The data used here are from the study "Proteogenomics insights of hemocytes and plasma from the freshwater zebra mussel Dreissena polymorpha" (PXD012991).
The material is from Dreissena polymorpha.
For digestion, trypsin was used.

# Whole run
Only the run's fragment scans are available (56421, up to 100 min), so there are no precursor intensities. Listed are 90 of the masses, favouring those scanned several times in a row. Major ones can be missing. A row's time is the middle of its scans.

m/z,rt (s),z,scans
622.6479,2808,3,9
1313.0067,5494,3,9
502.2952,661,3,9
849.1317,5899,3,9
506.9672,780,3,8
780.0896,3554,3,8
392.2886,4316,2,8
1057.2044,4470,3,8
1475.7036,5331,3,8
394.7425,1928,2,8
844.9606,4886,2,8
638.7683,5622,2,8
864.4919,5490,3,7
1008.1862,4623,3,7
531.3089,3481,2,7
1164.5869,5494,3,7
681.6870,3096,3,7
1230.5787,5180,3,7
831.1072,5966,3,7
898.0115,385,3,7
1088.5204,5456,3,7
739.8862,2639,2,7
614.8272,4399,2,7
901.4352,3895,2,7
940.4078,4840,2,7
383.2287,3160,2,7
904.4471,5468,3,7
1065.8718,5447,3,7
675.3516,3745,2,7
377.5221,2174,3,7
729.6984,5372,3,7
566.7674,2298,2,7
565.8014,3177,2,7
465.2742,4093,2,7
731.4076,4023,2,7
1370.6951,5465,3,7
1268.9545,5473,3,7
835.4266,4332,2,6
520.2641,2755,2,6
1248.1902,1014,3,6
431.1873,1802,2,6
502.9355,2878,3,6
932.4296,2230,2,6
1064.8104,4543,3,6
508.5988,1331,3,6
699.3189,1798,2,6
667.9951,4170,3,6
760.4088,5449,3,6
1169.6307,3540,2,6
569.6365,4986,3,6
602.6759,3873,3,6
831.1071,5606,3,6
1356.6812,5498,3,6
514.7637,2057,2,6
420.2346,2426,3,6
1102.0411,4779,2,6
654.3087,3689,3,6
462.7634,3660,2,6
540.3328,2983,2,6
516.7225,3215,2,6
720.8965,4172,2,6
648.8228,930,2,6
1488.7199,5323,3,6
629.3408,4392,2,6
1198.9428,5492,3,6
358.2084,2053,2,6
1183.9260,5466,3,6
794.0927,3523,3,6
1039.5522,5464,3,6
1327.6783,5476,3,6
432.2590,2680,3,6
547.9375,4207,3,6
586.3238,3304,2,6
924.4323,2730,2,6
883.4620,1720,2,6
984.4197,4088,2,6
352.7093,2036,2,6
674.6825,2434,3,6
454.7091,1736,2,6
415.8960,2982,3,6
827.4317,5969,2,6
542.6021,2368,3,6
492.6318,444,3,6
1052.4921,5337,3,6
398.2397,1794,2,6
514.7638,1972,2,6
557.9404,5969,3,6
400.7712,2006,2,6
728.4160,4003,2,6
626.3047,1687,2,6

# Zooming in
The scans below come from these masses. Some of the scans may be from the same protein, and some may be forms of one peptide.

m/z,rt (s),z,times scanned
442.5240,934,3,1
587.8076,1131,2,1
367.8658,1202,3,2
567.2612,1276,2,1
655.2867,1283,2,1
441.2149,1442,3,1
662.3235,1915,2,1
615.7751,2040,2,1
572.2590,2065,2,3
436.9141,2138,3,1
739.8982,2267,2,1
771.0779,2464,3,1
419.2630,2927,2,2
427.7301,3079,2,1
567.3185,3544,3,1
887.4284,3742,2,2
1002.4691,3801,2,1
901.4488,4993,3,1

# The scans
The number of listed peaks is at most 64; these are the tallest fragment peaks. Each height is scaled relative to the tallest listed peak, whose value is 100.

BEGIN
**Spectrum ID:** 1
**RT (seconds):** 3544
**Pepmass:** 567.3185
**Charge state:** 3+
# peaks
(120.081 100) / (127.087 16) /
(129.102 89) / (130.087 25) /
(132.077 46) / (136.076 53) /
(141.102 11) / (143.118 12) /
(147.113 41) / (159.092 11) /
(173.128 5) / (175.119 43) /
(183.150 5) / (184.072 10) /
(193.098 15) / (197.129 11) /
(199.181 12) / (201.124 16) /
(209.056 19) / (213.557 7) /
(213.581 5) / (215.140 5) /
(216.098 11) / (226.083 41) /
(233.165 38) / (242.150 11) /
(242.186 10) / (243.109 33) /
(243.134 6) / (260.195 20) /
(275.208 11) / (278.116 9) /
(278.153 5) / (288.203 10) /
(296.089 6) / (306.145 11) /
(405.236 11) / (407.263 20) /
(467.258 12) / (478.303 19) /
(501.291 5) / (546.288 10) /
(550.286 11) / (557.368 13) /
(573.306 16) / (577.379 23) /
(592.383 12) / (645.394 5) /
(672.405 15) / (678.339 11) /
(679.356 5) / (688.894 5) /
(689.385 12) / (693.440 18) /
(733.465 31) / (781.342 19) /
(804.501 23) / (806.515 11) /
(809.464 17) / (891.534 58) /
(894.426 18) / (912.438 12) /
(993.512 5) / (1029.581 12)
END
Best candidate: KDYTSGELLTGFLKK
Probability: 90%
Source protein: Tryptophan--tRNA ligase, cytoplasmic (DPMN_097311, A0A9D4R5M3)
What each peak is: 120.081 [imm. F] | 129.102 [y1-H2O+] | 130.087 [y1-NH3+] | 136.076 [imm. Y] | 147.113 [y1+] | 275.208 [y2+] | 306.145 [int. TGF] | 592.383 [y5+] | 693.440 [y6+] | 781.342 [b7+] | 806.515 [y7+] | 894.426 [b8+]

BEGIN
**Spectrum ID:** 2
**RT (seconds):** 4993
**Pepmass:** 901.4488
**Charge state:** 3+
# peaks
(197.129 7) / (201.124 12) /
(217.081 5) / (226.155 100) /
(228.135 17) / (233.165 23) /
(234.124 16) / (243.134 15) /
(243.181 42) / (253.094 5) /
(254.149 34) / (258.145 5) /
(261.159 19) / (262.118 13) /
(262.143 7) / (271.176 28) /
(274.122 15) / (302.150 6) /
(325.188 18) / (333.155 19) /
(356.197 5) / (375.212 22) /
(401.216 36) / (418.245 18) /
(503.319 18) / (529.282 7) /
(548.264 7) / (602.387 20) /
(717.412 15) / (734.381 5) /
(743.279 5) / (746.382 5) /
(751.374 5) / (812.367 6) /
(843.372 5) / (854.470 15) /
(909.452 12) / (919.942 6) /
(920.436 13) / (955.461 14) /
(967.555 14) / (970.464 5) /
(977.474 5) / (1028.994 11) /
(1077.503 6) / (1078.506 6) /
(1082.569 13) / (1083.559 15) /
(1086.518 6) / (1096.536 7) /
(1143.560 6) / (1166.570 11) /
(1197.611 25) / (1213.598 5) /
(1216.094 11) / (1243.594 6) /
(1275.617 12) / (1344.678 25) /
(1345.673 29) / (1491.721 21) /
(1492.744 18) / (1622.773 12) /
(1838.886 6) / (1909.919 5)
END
Best candidate: not identified

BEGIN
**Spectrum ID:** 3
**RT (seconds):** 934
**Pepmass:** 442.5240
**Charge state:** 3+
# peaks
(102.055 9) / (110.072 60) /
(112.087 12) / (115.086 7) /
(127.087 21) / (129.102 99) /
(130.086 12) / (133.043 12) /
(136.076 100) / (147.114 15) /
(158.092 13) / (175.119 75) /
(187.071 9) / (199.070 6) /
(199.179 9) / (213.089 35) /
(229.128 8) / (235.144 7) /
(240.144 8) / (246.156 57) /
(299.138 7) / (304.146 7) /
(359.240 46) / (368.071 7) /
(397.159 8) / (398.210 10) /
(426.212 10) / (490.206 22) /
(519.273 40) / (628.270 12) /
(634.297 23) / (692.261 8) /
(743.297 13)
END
Best candidate: RM(ox)GESDDC(cam)LAR
Probability: 99%
Source protein: 40S ribosomal protein S21 (DPMN_083403, A0A9D3YCS1)
What each peak is: 102.055 [imm. E] | 112.087 [imm. R-NH3] | 133.043 [imm. C(cam)] | 158.092 [y1-NH3+] | 175.119 [y1+] | 229.128 [y2-NH3+] | 240.144 [b2-CH4SO+] | 246.156 [y2+] | 304.146 [b2+] | 359.240 [y3+] | 426.212 [b4-CH4SO+] | 490.206 [b4+] | 519.273 [y4+] | 628.270 [b6-CH4SO+] | 634.297 [y5+] | 692.261 [b6+] | 743.297 [b7-CH4SO+]

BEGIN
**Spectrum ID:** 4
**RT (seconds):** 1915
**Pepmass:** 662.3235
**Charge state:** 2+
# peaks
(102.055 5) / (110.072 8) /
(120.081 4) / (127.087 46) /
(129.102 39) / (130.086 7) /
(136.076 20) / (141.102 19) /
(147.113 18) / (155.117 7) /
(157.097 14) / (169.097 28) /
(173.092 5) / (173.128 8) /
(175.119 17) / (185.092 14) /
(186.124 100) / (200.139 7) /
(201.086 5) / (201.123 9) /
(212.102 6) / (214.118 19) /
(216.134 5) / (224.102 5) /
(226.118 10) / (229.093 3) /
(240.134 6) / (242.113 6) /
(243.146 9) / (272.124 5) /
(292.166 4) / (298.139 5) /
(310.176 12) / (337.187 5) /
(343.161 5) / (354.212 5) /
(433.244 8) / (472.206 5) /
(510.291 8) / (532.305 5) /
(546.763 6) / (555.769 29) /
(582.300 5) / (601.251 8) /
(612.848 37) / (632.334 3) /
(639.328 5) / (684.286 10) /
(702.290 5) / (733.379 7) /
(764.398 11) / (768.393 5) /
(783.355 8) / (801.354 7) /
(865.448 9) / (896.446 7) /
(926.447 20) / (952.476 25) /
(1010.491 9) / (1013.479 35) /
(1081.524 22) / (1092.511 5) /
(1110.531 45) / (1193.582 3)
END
Best candidate: NVPSGTEETVYK
Probability: 99%
Source protein: LEM domain-containing protein (DPMN_122197, A0A9D4GS33)
What each peak is: 102.055 [imm. E] | 129.102 [y1-H2O+] | 130.086 [y1-NH3+] | 136.076 [imm. Y] | 147.113 [y1+] | 186.124 [a2+] | 214.118 [b2+] | 224.102 [int. PSG-H2O] | 242.113 [int. PSG] | 292.166 [y2-H2O+] | 310.176 [y2+] | 343.161 [int. PSGT] | 472.206 [int. PSGTE] | 510.291 [y4+] | 546.763 [y10-H2O++] | 555.769 [y10++] | 639.328 [y5+] | 926.447 [y8+] | 1013.479 [y9+] | 1092.511 [y10-H2O+] | 1110.531 [y10+]

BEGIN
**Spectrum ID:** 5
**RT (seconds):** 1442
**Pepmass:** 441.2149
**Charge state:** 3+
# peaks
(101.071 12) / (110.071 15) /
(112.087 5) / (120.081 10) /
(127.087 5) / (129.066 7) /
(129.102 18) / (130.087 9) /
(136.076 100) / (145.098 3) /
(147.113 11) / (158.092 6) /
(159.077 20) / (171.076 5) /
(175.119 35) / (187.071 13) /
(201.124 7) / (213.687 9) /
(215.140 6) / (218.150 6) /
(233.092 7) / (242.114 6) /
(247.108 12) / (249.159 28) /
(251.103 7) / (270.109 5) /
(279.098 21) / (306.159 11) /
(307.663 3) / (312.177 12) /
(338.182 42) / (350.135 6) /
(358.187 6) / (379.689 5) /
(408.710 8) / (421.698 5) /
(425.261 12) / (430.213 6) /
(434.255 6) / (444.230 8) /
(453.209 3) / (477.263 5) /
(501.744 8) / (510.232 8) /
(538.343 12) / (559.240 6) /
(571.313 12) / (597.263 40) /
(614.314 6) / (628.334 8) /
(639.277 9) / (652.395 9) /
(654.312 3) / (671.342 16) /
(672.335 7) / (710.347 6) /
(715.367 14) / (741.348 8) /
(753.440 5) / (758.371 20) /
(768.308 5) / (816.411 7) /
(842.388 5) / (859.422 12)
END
Best candidate: (carb)-IYDATSGHKMR
Probability: 65%
Other possibilities: IYDATSGHK(carb)MR, 20%
Same sequence; the site is what is uncertain.
Source protein: Salivary lipocalin (DPMN_165829, A0A9D4IX11)
What each peak is (best match): 110.071 [imm. H] | 112.087 [imm. R-NH3] | 129.102 [a1+] | 136.076 [imm. Y] | 158.092 [y1-NH3+] | 175.119 [y1+] | 306.159 [y2+] | 350.135 [int. YDA] | 358.187 [y6++] | 408.710 [y7++] | 434.255 [y3+] | 444.230 [y8++] | 501.744 [y9++] | 571.313 [y4+] | 628.334 [y5+] | 715.367 [y6+] | 816.411 [y7+]

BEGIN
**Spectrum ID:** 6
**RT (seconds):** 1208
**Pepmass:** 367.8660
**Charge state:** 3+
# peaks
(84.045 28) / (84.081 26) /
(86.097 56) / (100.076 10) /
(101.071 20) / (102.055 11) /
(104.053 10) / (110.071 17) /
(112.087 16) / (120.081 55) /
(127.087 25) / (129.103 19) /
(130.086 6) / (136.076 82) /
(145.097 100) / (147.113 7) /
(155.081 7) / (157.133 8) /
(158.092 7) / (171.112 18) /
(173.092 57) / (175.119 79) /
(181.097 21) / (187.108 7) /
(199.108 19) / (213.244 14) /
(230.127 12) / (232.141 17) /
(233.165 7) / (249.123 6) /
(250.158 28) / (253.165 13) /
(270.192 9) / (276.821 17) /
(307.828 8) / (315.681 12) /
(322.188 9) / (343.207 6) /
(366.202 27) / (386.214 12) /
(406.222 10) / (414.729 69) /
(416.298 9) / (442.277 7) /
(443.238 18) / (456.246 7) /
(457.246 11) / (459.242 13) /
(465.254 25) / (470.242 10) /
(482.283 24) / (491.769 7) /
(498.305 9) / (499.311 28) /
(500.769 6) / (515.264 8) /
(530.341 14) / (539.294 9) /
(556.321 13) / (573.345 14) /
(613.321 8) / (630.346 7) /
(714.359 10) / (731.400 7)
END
Best candidate: TATPTMPARR
Probability: 99%
Source protein: LEM domain-containing protein (DPMN_122197, A0A9D4GS33)
What each peak is: 104.053 [imm. M] | 112.087 [imm. R-NH3] | 145.097 [a2+] | 155.081 [b2-H2O+] | 158.092 [y1-NH3+] | 171.112 [int. TP-CO] | 173.092 [b2+] | 175.119 [y1+] | 181.097 [int. TP-H2O] | 199.108 [int. TP] | 250.158 [y4++] | 276.821 [y7+++] | 315.681 [y5++] | 366.202 [y6++] | 414.729 [y7++] | 456.246 [y8-H2O++] | 465.254 [y8++] | 482.283 [y4-NH3+] | 491.769 [y9-H2O++] | 499.311 [y4+] | 500.769 [y9++] | 613.321 [y5-NH3+] | 630.346 [y5+] | 731.400 [y6+]

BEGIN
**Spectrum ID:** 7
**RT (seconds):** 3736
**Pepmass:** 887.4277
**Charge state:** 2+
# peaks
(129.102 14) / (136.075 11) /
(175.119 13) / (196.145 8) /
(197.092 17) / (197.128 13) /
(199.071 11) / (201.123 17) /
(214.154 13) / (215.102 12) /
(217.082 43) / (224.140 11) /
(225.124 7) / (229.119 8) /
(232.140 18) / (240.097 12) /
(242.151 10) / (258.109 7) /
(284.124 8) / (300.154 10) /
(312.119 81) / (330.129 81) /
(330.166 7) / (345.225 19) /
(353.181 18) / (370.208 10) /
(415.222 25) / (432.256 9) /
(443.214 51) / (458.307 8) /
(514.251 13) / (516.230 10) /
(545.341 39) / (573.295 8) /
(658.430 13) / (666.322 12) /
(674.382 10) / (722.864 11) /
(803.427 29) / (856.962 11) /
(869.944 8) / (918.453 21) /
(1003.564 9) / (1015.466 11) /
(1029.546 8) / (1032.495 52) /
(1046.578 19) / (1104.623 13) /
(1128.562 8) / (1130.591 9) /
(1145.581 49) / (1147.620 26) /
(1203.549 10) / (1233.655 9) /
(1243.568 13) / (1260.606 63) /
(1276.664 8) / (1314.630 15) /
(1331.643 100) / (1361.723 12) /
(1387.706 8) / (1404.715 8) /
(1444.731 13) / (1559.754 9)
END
Best candidate: (ac)-ATDIADLNDEELREK
Probability: 99%
Source protein: LEM domain-containing protein (DPMN_122197, A0A9D4GS33)
What each peak is: 129.102 [y1-H2O+] | 197.092 [b2-H2O+] | 199.071 [int. TD-H2O] | 201.123 [int. DI-CO] | 215.102 [b2+] | 217.082 [int. TD] | 229.119 [int. DI] | 300.154 [int. DIA] | 312.119 [b3-H2O+] | 330.129 [b3+] | 330.166 [int. TDI] | 415.222 [a4+] | 432.256 [y3+] | 443.214 [b4+] | 514.251 [b5+] | 545.341 [y4+] | 573.295 [y9++] | 666.322 [y11++] | 674.382 [y5+] | 722.864 [y12++] | 803.427 [y6+] | 918.453 [y7+] | 1015.466 [y8-NH3+] | 1032.495 [y8+] | 1128.562 [y9-NH3+] | 1145.581 [y9+] | 1243.568 [y10-NH3+] | 1260.606 [y10+] | 1331.643 [y11+] | 1444.731 [y12+] | 1559.754 [y13+]

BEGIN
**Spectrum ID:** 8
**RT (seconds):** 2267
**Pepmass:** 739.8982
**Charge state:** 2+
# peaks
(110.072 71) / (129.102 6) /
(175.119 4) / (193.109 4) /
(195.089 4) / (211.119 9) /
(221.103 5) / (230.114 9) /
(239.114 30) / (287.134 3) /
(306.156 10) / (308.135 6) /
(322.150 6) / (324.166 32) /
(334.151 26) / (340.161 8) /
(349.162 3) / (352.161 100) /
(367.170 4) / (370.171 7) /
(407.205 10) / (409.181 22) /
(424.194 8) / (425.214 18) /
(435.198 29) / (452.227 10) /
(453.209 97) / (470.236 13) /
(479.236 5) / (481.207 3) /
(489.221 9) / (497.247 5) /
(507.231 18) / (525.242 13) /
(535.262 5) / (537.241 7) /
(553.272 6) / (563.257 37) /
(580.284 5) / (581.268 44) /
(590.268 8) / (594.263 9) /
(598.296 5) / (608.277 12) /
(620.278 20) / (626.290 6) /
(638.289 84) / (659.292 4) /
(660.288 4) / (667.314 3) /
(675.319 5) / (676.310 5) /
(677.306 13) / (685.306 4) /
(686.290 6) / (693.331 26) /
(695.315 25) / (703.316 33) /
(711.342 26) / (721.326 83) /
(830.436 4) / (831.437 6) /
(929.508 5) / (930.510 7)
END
Best candidate: FGSQKVDEALVQR isolated at M+2
Probability: 40%
Source protein: Tryptophan--tRNA ligase, cytoplasmic (DPMN_097311, A0A9D4R5M3), if the peptide is right
What each peak is: 175.119 [y1+] | 407.205 [y7-NH3++] | 830.436 [y7+] | 831.437 [y7+ isotope] | 929.508 [y8+] | 930.510 [y8+ isotope]

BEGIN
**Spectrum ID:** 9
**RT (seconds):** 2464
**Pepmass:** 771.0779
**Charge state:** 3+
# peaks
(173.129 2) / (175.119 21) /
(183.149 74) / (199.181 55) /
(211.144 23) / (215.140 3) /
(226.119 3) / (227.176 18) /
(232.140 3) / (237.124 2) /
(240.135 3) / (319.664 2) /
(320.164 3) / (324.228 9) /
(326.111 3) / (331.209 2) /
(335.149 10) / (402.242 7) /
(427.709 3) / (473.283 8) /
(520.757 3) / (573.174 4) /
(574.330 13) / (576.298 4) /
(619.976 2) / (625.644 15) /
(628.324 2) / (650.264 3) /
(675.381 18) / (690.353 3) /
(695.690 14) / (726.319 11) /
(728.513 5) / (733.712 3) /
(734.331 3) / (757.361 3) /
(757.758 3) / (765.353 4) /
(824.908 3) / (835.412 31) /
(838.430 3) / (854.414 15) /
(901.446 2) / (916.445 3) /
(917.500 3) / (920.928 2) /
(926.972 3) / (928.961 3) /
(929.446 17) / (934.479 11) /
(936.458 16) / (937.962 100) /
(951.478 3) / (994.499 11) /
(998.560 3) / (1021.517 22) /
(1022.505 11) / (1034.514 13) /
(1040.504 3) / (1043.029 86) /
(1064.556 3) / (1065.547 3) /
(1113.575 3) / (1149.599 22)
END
Best candidate: LLPIPERNNDKSVC(cam)TTAAVGR
Probability: 99%
Source protein: Salivary lipocalin (DPMN_165829, A0A9D4IX11)
What each peak is: 175.119 [y1+] | 183.149 [int. LP-CO] | 199.181 [a2+] | 211.144 [int. LP] | 227.176 [b2+] | 232.140 [y2+] | 324.228 [b3+] | 331.209 [y3+] | 402.242 [y4+] | 473.283 [y5+] | 574.330 [y6+] | 675.381 [y7+] | 695.690 [y19+++] | 726.319 [int. PERNND] | 824.908 [y15++] | 835.412 [y8+] | 928.961 [y17-H2O++] | 929.446 [y17-NH3++] | 934.479 [y9+] | 937.962 [y17++] | 994.499 [y18++] | 1021.517 [y10+] | 1034.514 [y19-NH3++] | 1043.029 [y19++] | 1149.599 [y11+]

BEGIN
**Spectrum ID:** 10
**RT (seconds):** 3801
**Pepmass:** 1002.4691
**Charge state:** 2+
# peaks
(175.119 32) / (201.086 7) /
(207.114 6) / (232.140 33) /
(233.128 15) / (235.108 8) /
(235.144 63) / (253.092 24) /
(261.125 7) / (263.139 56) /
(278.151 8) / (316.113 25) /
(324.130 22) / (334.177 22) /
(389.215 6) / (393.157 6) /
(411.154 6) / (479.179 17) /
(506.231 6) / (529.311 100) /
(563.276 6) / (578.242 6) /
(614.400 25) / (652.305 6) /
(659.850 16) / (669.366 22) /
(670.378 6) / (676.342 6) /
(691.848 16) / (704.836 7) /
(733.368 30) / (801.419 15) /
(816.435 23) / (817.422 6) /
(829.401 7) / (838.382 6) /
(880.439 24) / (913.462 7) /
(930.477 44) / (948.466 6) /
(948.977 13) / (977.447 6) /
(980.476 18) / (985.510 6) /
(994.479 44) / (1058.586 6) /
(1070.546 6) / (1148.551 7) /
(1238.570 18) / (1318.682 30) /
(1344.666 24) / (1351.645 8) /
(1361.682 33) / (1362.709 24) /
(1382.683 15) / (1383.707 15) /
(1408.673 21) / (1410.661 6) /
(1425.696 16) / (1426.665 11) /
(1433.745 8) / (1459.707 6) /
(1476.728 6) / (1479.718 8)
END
Best candidate: DHASIQINFAEVDETTGR isolated at M+1
Probability: 85%
Other possibilities: DHASIQ(deam)INFAEVDETTGR, 5%
A deamidated peptide is hard to tell from a heavier isotope of the unmodified one.
Source protein: 40S ribosomal protein S21 (DPMN_083403, A0A9D3YCS1)
What each peak is (best match): 175.119 [y1+] | 232.140 [y2+] | 253.092 [b2+] | 324.130 [b3+] | 393.157 [b4-H2O+] | 506.231 [b5-H2O+] | 563.276 [y5+] | 652.305 [b6+] | 977.447 [y9+] | 1238.570 [y11+] | 1351.645 [y12+] | 1479.718 [y13+]

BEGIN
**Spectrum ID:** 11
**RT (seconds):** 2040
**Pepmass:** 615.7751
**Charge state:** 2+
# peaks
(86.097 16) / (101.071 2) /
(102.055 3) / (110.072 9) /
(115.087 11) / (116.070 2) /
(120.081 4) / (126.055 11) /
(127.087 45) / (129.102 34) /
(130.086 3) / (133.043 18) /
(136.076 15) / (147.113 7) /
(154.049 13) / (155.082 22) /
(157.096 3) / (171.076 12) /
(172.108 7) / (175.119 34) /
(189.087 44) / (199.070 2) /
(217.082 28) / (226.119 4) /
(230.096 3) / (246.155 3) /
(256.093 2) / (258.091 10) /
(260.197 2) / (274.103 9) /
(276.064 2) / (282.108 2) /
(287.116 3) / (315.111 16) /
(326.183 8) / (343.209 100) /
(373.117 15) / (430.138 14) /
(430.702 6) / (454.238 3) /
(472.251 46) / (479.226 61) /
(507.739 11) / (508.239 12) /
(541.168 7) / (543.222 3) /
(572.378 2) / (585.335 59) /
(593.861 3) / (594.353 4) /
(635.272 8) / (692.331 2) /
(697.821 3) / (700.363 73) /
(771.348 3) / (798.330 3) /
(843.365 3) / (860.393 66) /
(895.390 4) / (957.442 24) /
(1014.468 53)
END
Best candidate: SEGPC(cam)DLEPAR
Probability: 99%
Source protein: Salivary lipocalin (DPMN_165829, A0A9D4IX11)
What each peak is: 86.097 [imm. L/I] | 102.055 [imm. E] | 127.087 [int. GP-CO] | 133.043 [imm. C(cam)] | 155.082 [int. GP] | 175.119 [y1+] | 189.087 [a2+] | 199.070 [b2-H2O+] | 217.082 [b2+] | 230.096 [int. PC(cam)-CO] | 246.155 [y2+] | 256.093 [b3-H2O+] | 258.091 [int. PC(cam)] | 274.103 [b3+] | 276.064 [int. C(cam)D] | 315.111 [int. GPC(cam)] | 326.183 [y3-NH3+] | 343.209 [y3+] | 373.117 [int. PC(cam)D] | 430.138 [int. GPC(cam)D] | 430.702 [y7++] | 454.238 [y4-H2O+] | 472.251 [y4+] | 479.226 [y8++] | 507.739 [y9++] | 508.239 [y9++ isotope] | 585.335 [y5+] | 700.363 [y6+] | 843.365 [y7-NH3+] | 860.393 [y7+] | 957.442 [y8+] | 1014.468 [y9+]

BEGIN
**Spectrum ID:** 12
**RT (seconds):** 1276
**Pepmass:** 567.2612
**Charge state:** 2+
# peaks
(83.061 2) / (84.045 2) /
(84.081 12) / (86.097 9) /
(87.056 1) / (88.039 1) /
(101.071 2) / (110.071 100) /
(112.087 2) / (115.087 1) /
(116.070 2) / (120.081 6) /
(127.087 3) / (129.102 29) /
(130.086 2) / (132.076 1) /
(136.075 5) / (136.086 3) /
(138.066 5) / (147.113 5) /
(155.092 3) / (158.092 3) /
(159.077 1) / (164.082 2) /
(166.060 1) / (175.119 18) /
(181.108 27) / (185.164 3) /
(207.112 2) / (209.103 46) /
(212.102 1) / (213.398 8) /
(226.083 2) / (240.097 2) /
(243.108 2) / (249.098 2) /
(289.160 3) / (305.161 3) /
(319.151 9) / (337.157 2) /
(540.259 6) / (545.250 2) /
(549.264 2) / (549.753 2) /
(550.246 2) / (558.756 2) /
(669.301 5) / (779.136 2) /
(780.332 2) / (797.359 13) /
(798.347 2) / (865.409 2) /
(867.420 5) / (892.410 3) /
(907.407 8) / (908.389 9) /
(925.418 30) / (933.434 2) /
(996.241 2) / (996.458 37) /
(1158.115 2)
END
Best candidate: HAQQESMFR
Probability: 99%
Source protein: Ribosome maturation protein SBDS (DPMN_012932, A0A9D4N7Y9)
What each peak is: 84.045 [imm. E-H2O] | 101.071 [imm. Q] | 110.071 [imm. H] | 112.087 [imm. R-NH3] | 120.081 [imm. F] | 158.092 [y1-NH3+] | 175.119 [y1+] | 181.108 [a2+] | 209.103 [b2+] | 305.161 [y2-NH3+] | 319.151 [b3-H2O+] | 337.157 [b3+] | 540.259 [y4+] | 669.301 [y5+] | 780.332 [y6-NH3+] | 797.359 [y6+] | 907.407 [y7-H2O+] | 908.389 [y7-NH3+] | 925.418 [y7+] | 996.458 [y8+]

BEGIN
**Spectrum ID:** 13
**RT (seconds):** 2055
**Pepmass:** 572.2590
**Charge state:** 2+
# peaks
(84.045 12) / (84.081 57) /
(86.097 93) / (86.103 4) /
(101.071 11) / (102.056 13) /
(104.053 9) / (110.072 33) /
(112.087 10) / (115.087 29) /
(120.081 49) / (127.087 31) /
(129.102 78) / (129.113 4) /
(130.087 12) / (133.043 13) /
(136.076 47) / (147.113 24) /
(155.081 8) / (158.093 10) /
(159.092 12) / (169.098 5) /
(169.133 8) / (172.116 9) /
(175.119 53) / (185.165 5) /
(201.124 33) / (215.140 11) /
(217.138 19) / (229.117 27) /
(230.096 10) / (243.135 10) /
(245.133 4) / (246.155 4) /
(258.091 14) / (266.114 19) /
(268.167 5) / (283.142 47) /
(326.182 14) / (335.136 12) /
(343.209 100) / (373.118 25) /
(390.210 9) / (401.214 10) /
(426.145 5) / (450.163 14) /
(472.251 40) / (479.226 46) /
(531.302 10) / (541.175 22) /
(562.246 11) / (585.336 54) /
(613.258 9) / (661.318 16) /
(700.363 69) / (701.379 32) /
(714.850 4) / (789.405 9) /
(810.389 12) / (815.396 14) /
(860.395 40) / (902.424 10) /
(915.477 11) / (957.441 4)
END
Relative to scan 11, this peptide measures about 87.03 Da lighter. Recurring here: scan 11's y2+, y3+, y4+, y5+, y6+, y7+, y8+ and y8++.
Best candidate: EGPC(cam)DLEPAR
Probability: 99%
Source protein: Salivary lipocalin (DPMN_165829, A0A9D4IX11)
What each peak is: 84.045 [imm. E-H2O] | 86.097 [imm. L/I] | 102.056 [a1+] | 112.087 [imm. R-NH3] | 127.087 [int. GP-CO] | 129.113 [imm. R] | 133.043 [imm. C(cam)] | 155.081 [int. GP] | 158.093 [y1-NH3+] | 169.098 [int. PA] | 175.119 [y1+] | 201.124 [int. DL-CO] | 215.140 [int. LE-CO] | 229.117 [int. DL] | 230.096 [int. PC(cam)-CO] | 243.135 [int. LE] | 246.155 [y2+] | 258.091 [int. PC(cam)] | 266.114 [b3-H2O+] | 326.182 [y3-NH3+] | 343.209 [y3+] | 373.118 [int. PC(cam)D] | 426.145 [b4-H2O+] | 472.251 [y4+] | 479.226 [y8++] | 541.175 [b5-H2O+] | 585.336 [y5+] | 700.363 [y6+] | 860.395 [y7+] | 957.441 [y8+]

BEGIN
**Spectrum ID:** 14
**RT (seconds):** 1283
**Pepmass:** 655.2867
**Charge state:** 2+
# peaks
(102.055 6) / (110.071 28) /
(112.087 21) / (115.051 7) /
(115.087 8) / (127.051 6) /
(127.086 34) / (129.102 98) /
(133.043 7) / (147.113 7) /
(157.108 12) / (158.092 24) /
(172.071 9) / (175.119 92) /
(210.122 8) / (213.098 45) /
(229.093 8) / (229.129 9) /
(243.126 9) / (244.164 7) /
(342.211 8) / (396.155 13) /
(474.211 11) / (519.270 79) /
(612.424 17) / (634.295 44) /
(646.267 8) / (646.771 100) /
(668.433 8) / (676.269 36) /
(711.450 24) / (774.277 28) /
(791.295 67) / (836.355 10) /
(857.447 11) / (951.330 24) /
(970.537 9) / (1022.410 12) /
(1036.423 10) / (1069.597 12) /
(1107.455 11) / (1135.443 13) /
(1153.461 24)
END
Relative to scan 3, the neutral mass is about 15.99 Da lighter. The peaks in common include scan 3's y1+, y4+ and y5+. Shifted by that mass: that scan's b4+ to 474.211, b6+ to 676.269.
Best candidate: RMGESDDC(cam)LAR
Probability: 99%
Source protein: 40S ribosomal protein S21 (DPMN_083403, A0A9D3YCS1)
What each peak is: 102.055 [imm. E] | 112.087 [imm. R-NH3] | 133.043 [imm. C(cam)] | 157.108 [y1-H2O+] | 158.092 [y1-NH3+] | 175.119 [y1+] | 229.129 [y2-NH3+] | 342.211 [y3-NH3+] | 396.155 [b7++] | 474.211 [b4+] | 519.270 [y4+] | 634.295 [y5+] | 646.771 [precursor-NH3++] | 676.269 [b6+] | 774.277 [b7-NH3+] | 791.295 [b7+] | 836.355 [y7+] | 951.330 [b8+] | 1022.410 [y9+] | 1107.455 [a10+] | 1135.443 [b10+] | 1153.461 [y10+]

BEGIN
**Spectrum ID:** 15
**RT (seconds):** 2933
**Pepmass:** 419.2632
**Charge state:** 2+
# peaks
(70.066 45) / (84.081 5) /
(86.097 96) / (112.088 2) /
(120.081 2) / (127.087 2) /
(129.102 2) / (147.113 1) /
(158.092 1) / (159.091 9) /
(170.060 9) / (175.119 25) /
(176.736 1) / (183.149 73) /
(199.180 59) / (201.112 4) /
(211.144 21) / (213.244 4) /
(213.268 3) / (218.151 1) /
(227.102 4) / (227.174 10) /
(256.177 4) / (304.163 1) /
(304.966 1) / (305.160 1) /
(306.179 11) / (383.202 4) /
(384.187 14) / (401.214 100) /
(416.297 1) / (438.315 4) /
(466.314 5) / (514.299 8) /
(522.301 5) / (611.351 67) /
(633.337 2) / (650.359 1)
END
Compared with scan 9, the neutral mass is about 1473.70 Da lighter. The peaks in common include scan 9's b2+ and y1+. Shifted by that mass, divided by the ion's charge: scan 9's y19++ to 306.179 (y5++ here).
Best candidate: LLPIPER
Probability: 99%
Source protein: Salivary lipocalin (DPMN_165829, A0A9D4IX11)
What each peak is: 70.066 [imm. P] | 86.097 [imm. L/I] | 112.088 [imm. R-NH3] | 158.092 [y1-NH3+] | 175.119 [y1+] | 183.149 [int. LP-CO] | 199.180 [a2+] | 211.144 [int. LP] | 227.102 [int. PE] | 227.174 [b2+] | 304.163 [y2+] | 306.179 [y5++] | 383.202 [y3-H2O+] | 384.187 [y3-NH3+] | 401.214 [y3+] | 514.299 [y4+] | 611.351 [y5+]

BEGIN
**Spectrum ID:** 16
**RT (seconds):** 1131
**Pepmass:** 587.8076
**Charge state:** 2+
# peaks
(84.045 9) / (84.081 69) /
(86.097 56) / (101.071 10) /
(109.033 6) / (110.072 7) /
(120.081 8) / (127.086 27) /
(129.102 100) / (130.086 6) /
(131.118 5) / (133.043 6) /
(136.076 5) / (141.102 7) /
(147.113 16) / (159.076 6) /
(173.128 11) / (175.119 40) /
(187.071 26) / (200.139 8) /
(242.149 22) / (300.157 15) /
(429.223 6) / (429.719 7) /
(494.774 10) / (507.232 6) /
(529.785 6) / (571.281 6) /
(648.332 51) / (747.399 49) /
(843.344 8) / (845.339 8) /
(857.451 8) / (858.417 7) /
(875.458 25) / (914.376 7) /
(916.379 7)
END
Best candidate: GELQVSEKER
Probability: 99%
Source protein: Ribosome maturation protein SBDS (DPMN_012932, A0A9D4N7Y9)
What each peak is: 84.045 [imm. E-H2O] | 84.081 [imm. K-NH3] | 86.097 [imm. L/I] | 101.071 [imm. Q] | 159.076 [a2+] | 175.119 [y1+] | 187.071 [b2+] | 242.149 [int. LQ] | 300.157 [b3+] | 429.223 [y7-H2O++] | 429.719 [y7-NH3++] | 494.774 [y8++] | 648.332 [y5+] | 747.399 [y6+] | 857.451 [y7-H2O+] | 875.458 [y7+]

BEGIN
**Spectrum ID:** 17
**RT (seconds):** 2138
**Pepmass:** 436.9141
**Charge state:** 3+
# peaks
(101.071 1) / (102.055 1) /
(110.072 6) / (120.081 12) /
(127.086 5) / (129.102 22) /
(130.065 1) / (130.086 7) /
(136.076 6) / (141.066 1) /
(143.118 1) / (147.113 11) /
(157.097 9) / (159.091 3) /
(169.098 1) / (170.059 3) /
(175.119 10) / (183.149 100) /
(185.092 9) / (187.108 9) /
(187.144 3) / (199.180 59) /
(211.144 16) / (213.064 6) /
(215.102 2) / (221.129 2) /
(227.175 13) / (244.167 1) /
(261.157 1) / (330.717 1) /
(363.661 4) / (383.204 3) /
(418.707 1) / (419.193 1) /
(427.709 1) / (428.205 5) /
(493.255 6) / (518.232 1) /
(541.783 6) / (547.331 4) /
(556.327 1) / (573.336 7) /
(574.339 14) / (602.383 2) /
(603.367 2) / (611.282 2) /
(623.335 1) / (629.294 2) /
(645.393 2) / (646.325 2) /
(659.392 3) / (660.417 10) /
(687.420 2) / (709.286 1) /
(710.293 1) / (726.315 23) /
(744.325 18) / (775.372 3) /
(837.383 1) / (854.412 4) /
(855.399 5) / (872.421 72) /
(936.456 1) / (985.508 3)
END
Compared with scan 15, this peptide measures about 471.21 Da heavier. Shared peaks include that scan's b2+. Shifted by that mass, divided by the ion's charge: that scan's y1+ to 646.325 (y5+ here), y2+ to 775.372 (y6+ here), y3+ to 872.421 (y7+ here), y4+ to 985.508 (y8+ here), y5++ to 541.783 (y9++ here).
Best candidate: LLPIPERNNDK
Probability: 99%
Source protein: Salivary lipocalin (DPMN_165829, A0A9D4IX11)
What each peak is: 102.055 [imm. E] | 129.102 [y1-H2O+] | 130.086 [y1-NH3+] | 147.113 [y1+] | 199.180 [a2+] | 227.175 [b2+] | 383.204 [int. PER] | 427.709 [y7-H2O++] | 428.205 [y7-NH3++] | 493.255 [y8++] | 541.783 [y9++] | 629.294 [y5-NH3+] | 645.393 [b6-H2O+] | 646.325 [y5+] | 726.315 [int. PERNND] | 775.372 [y6+] | 854.412 [y7-H2O+] | 855.399 [y7-NH3+] | 872.421 [y7+] | 985.508 [y8+]

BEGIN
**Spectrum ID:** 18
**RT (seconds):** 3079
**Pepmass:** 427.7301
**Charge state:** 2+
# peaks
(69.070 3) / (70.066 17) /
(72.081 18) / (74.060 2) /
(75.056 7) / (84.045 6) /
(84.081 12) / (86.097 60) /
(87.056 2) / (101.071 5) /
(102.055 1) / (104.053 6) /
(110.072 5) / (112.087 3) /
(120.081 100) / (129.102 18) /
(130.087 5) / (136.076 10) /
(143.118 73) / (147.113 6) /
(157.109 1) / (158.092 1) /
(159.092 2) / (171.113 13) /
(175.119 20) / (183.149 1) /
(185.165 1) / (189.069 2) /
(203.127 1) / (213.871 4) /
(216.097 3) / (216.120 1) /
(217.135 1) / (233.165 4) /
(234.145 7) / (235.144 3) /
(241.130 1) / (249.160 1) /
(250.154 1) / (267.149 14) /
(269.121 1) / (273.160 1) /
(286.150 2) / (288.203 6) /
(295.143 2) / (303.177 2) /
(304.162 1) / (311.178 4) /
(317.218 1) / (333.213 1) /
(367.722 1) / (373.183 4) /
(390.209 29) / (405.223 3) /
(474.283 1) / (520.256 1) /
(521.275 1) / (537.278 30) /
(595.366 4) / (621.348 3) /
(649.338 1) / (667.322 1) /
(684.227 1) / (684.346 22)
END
Best candidate: GIFFSQR
Probability: 98%
Source protein: Tryptophan--tRNA ligase, cytoplasmic (DPMN_097311, A0A9D4R5M3)
What each peak is: 84.045 [imm. Q-NH3] | 86.097 [imm. L/I] | 101.071 [imm. Q] | 112.087 [imm. R-NH3] | 120.081 [imm. F] | 143.118 [a2+] | 157.109 [y1-H2O+] | 158.092 [y1-NH3+] | 171.113 [b2+] | 175.119 [y1+] | 216.097 [int. SQ] | 267.149 [int. FF-CO] | 286.150 [y2-NH3+] | 295.143 [int. FF] | 303.177 [y2+] | 373.183 [y3-NH3+] | 390.209 [y3+] | 520.256 [y4-NH3+] | 537.278 [y4+] | 667.322 [y5-NH3+] | 684.346 [y5+]

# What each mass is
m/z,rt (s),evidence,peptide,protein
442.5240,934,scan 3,RM(ox)GESDDC(cam)LAR,40S ribosomal protein S21 (A0A9D3YCS1)
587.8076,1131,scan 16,GELQVSEKER,Ribosome maturation protein SBDS (A0A9D4N7Y9)
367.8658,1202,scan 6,TATPTMPARR,LEM domain-containing protein (A0A9D4GS33)
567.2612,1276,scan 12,HAQQESMFR,Ribosome maturation protein SBDS (A0A9D4N7Y9)
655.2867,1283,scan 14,RMGESDDC(cam)LAR,40S ribosomal protein S21 (A0A9D3YCS1)
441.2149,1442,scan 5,(carb)-IYDATSGHKMR (site uncertain),Salivary lipocalin (A0A9D4IX11)
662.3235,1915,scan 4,NVPSGTEETVYK,LEM domain-containing protein (A0A9D4GS33)
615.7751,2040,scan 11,SEGPC(cam)DLEPAR,Salivary lipocalin (A0A9D4IX11)
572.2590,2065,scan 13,EGPC(cam)DLEPAR,Salivary lipocalin (A0A9D4IX11)
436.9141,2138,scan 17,LLPIPERNNDK,Salivary lipocalin (A0A9D4IX11)
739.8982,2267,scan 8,FGSQKVDEALVQR isolated at M+2 (only a guess),"Tryptophan--tRNA ligase, cytoplasmic (A0A9D4R5M3), if the peptide is right"
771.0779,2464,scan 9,LLPIPERNNDKSVC(cam)TTAAVGR,Salivary lipocalin (A0A9D4IX11)
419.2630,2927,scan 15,LLPIPER,Salivary lipocalin (A0A9D4IX11)
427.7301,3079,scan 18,GIFFSQR,"Tryptophan--tRNA ligase, cytoplasmic (A0A9D4R5M3)"
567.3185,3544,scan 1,KDYTSGELLTGFLKK,"Tryptophan--tRNA ligase, cytoplasmic (A0A9D4R5M3)"
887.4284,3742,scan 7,(ac)-ATDIADLNDEELREK,LEM domain-containing protein (A0A9D4GS33)
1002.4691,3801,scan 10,DHASIQINFAEVDETTGR isolated at M+1,40S ribosomal protein S21 (A0A9D3YCS1)
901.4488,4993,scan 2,no label,-

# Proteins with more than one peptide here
- Scans 1 and 18: 2 peptides of Tryptophan--tRNA ligase, cytoplasmic (DPMN_097311, A0A9D4R5M3). These scans cover residues 74-80 and 357-371 of its 409 residues. Scan 8 may belong here too.
- Scans 3, 10 and 14: 2 peptides of 40S ribosomal protein S21 (DPMN_083403, A0A9D3YCS1). These scans cover residues 28-45 and 61-71 of its 83 residues.
- Scans 4, 6 and 7: 3 peptides of LEM domain-containing protein (DPMN_122197, A0A9D4GS33). These scans cover residues 2-16 and 117-138 of its 195 residues.
- Scans 5, 9, 11, 13, 15 and 17: 6 peptides of Salivary lipocalin (DPMN_165829, A0A9D4IX11). These scans cover residues 19-29 and 88-119 of its 152 residues.
- Scans 12 and 16: 2 peptides of Ribosome maturation protein SBDS (DPMN_012932, A0A9D4N7Y9). These scans cover residues 93-111 of its 256 residues.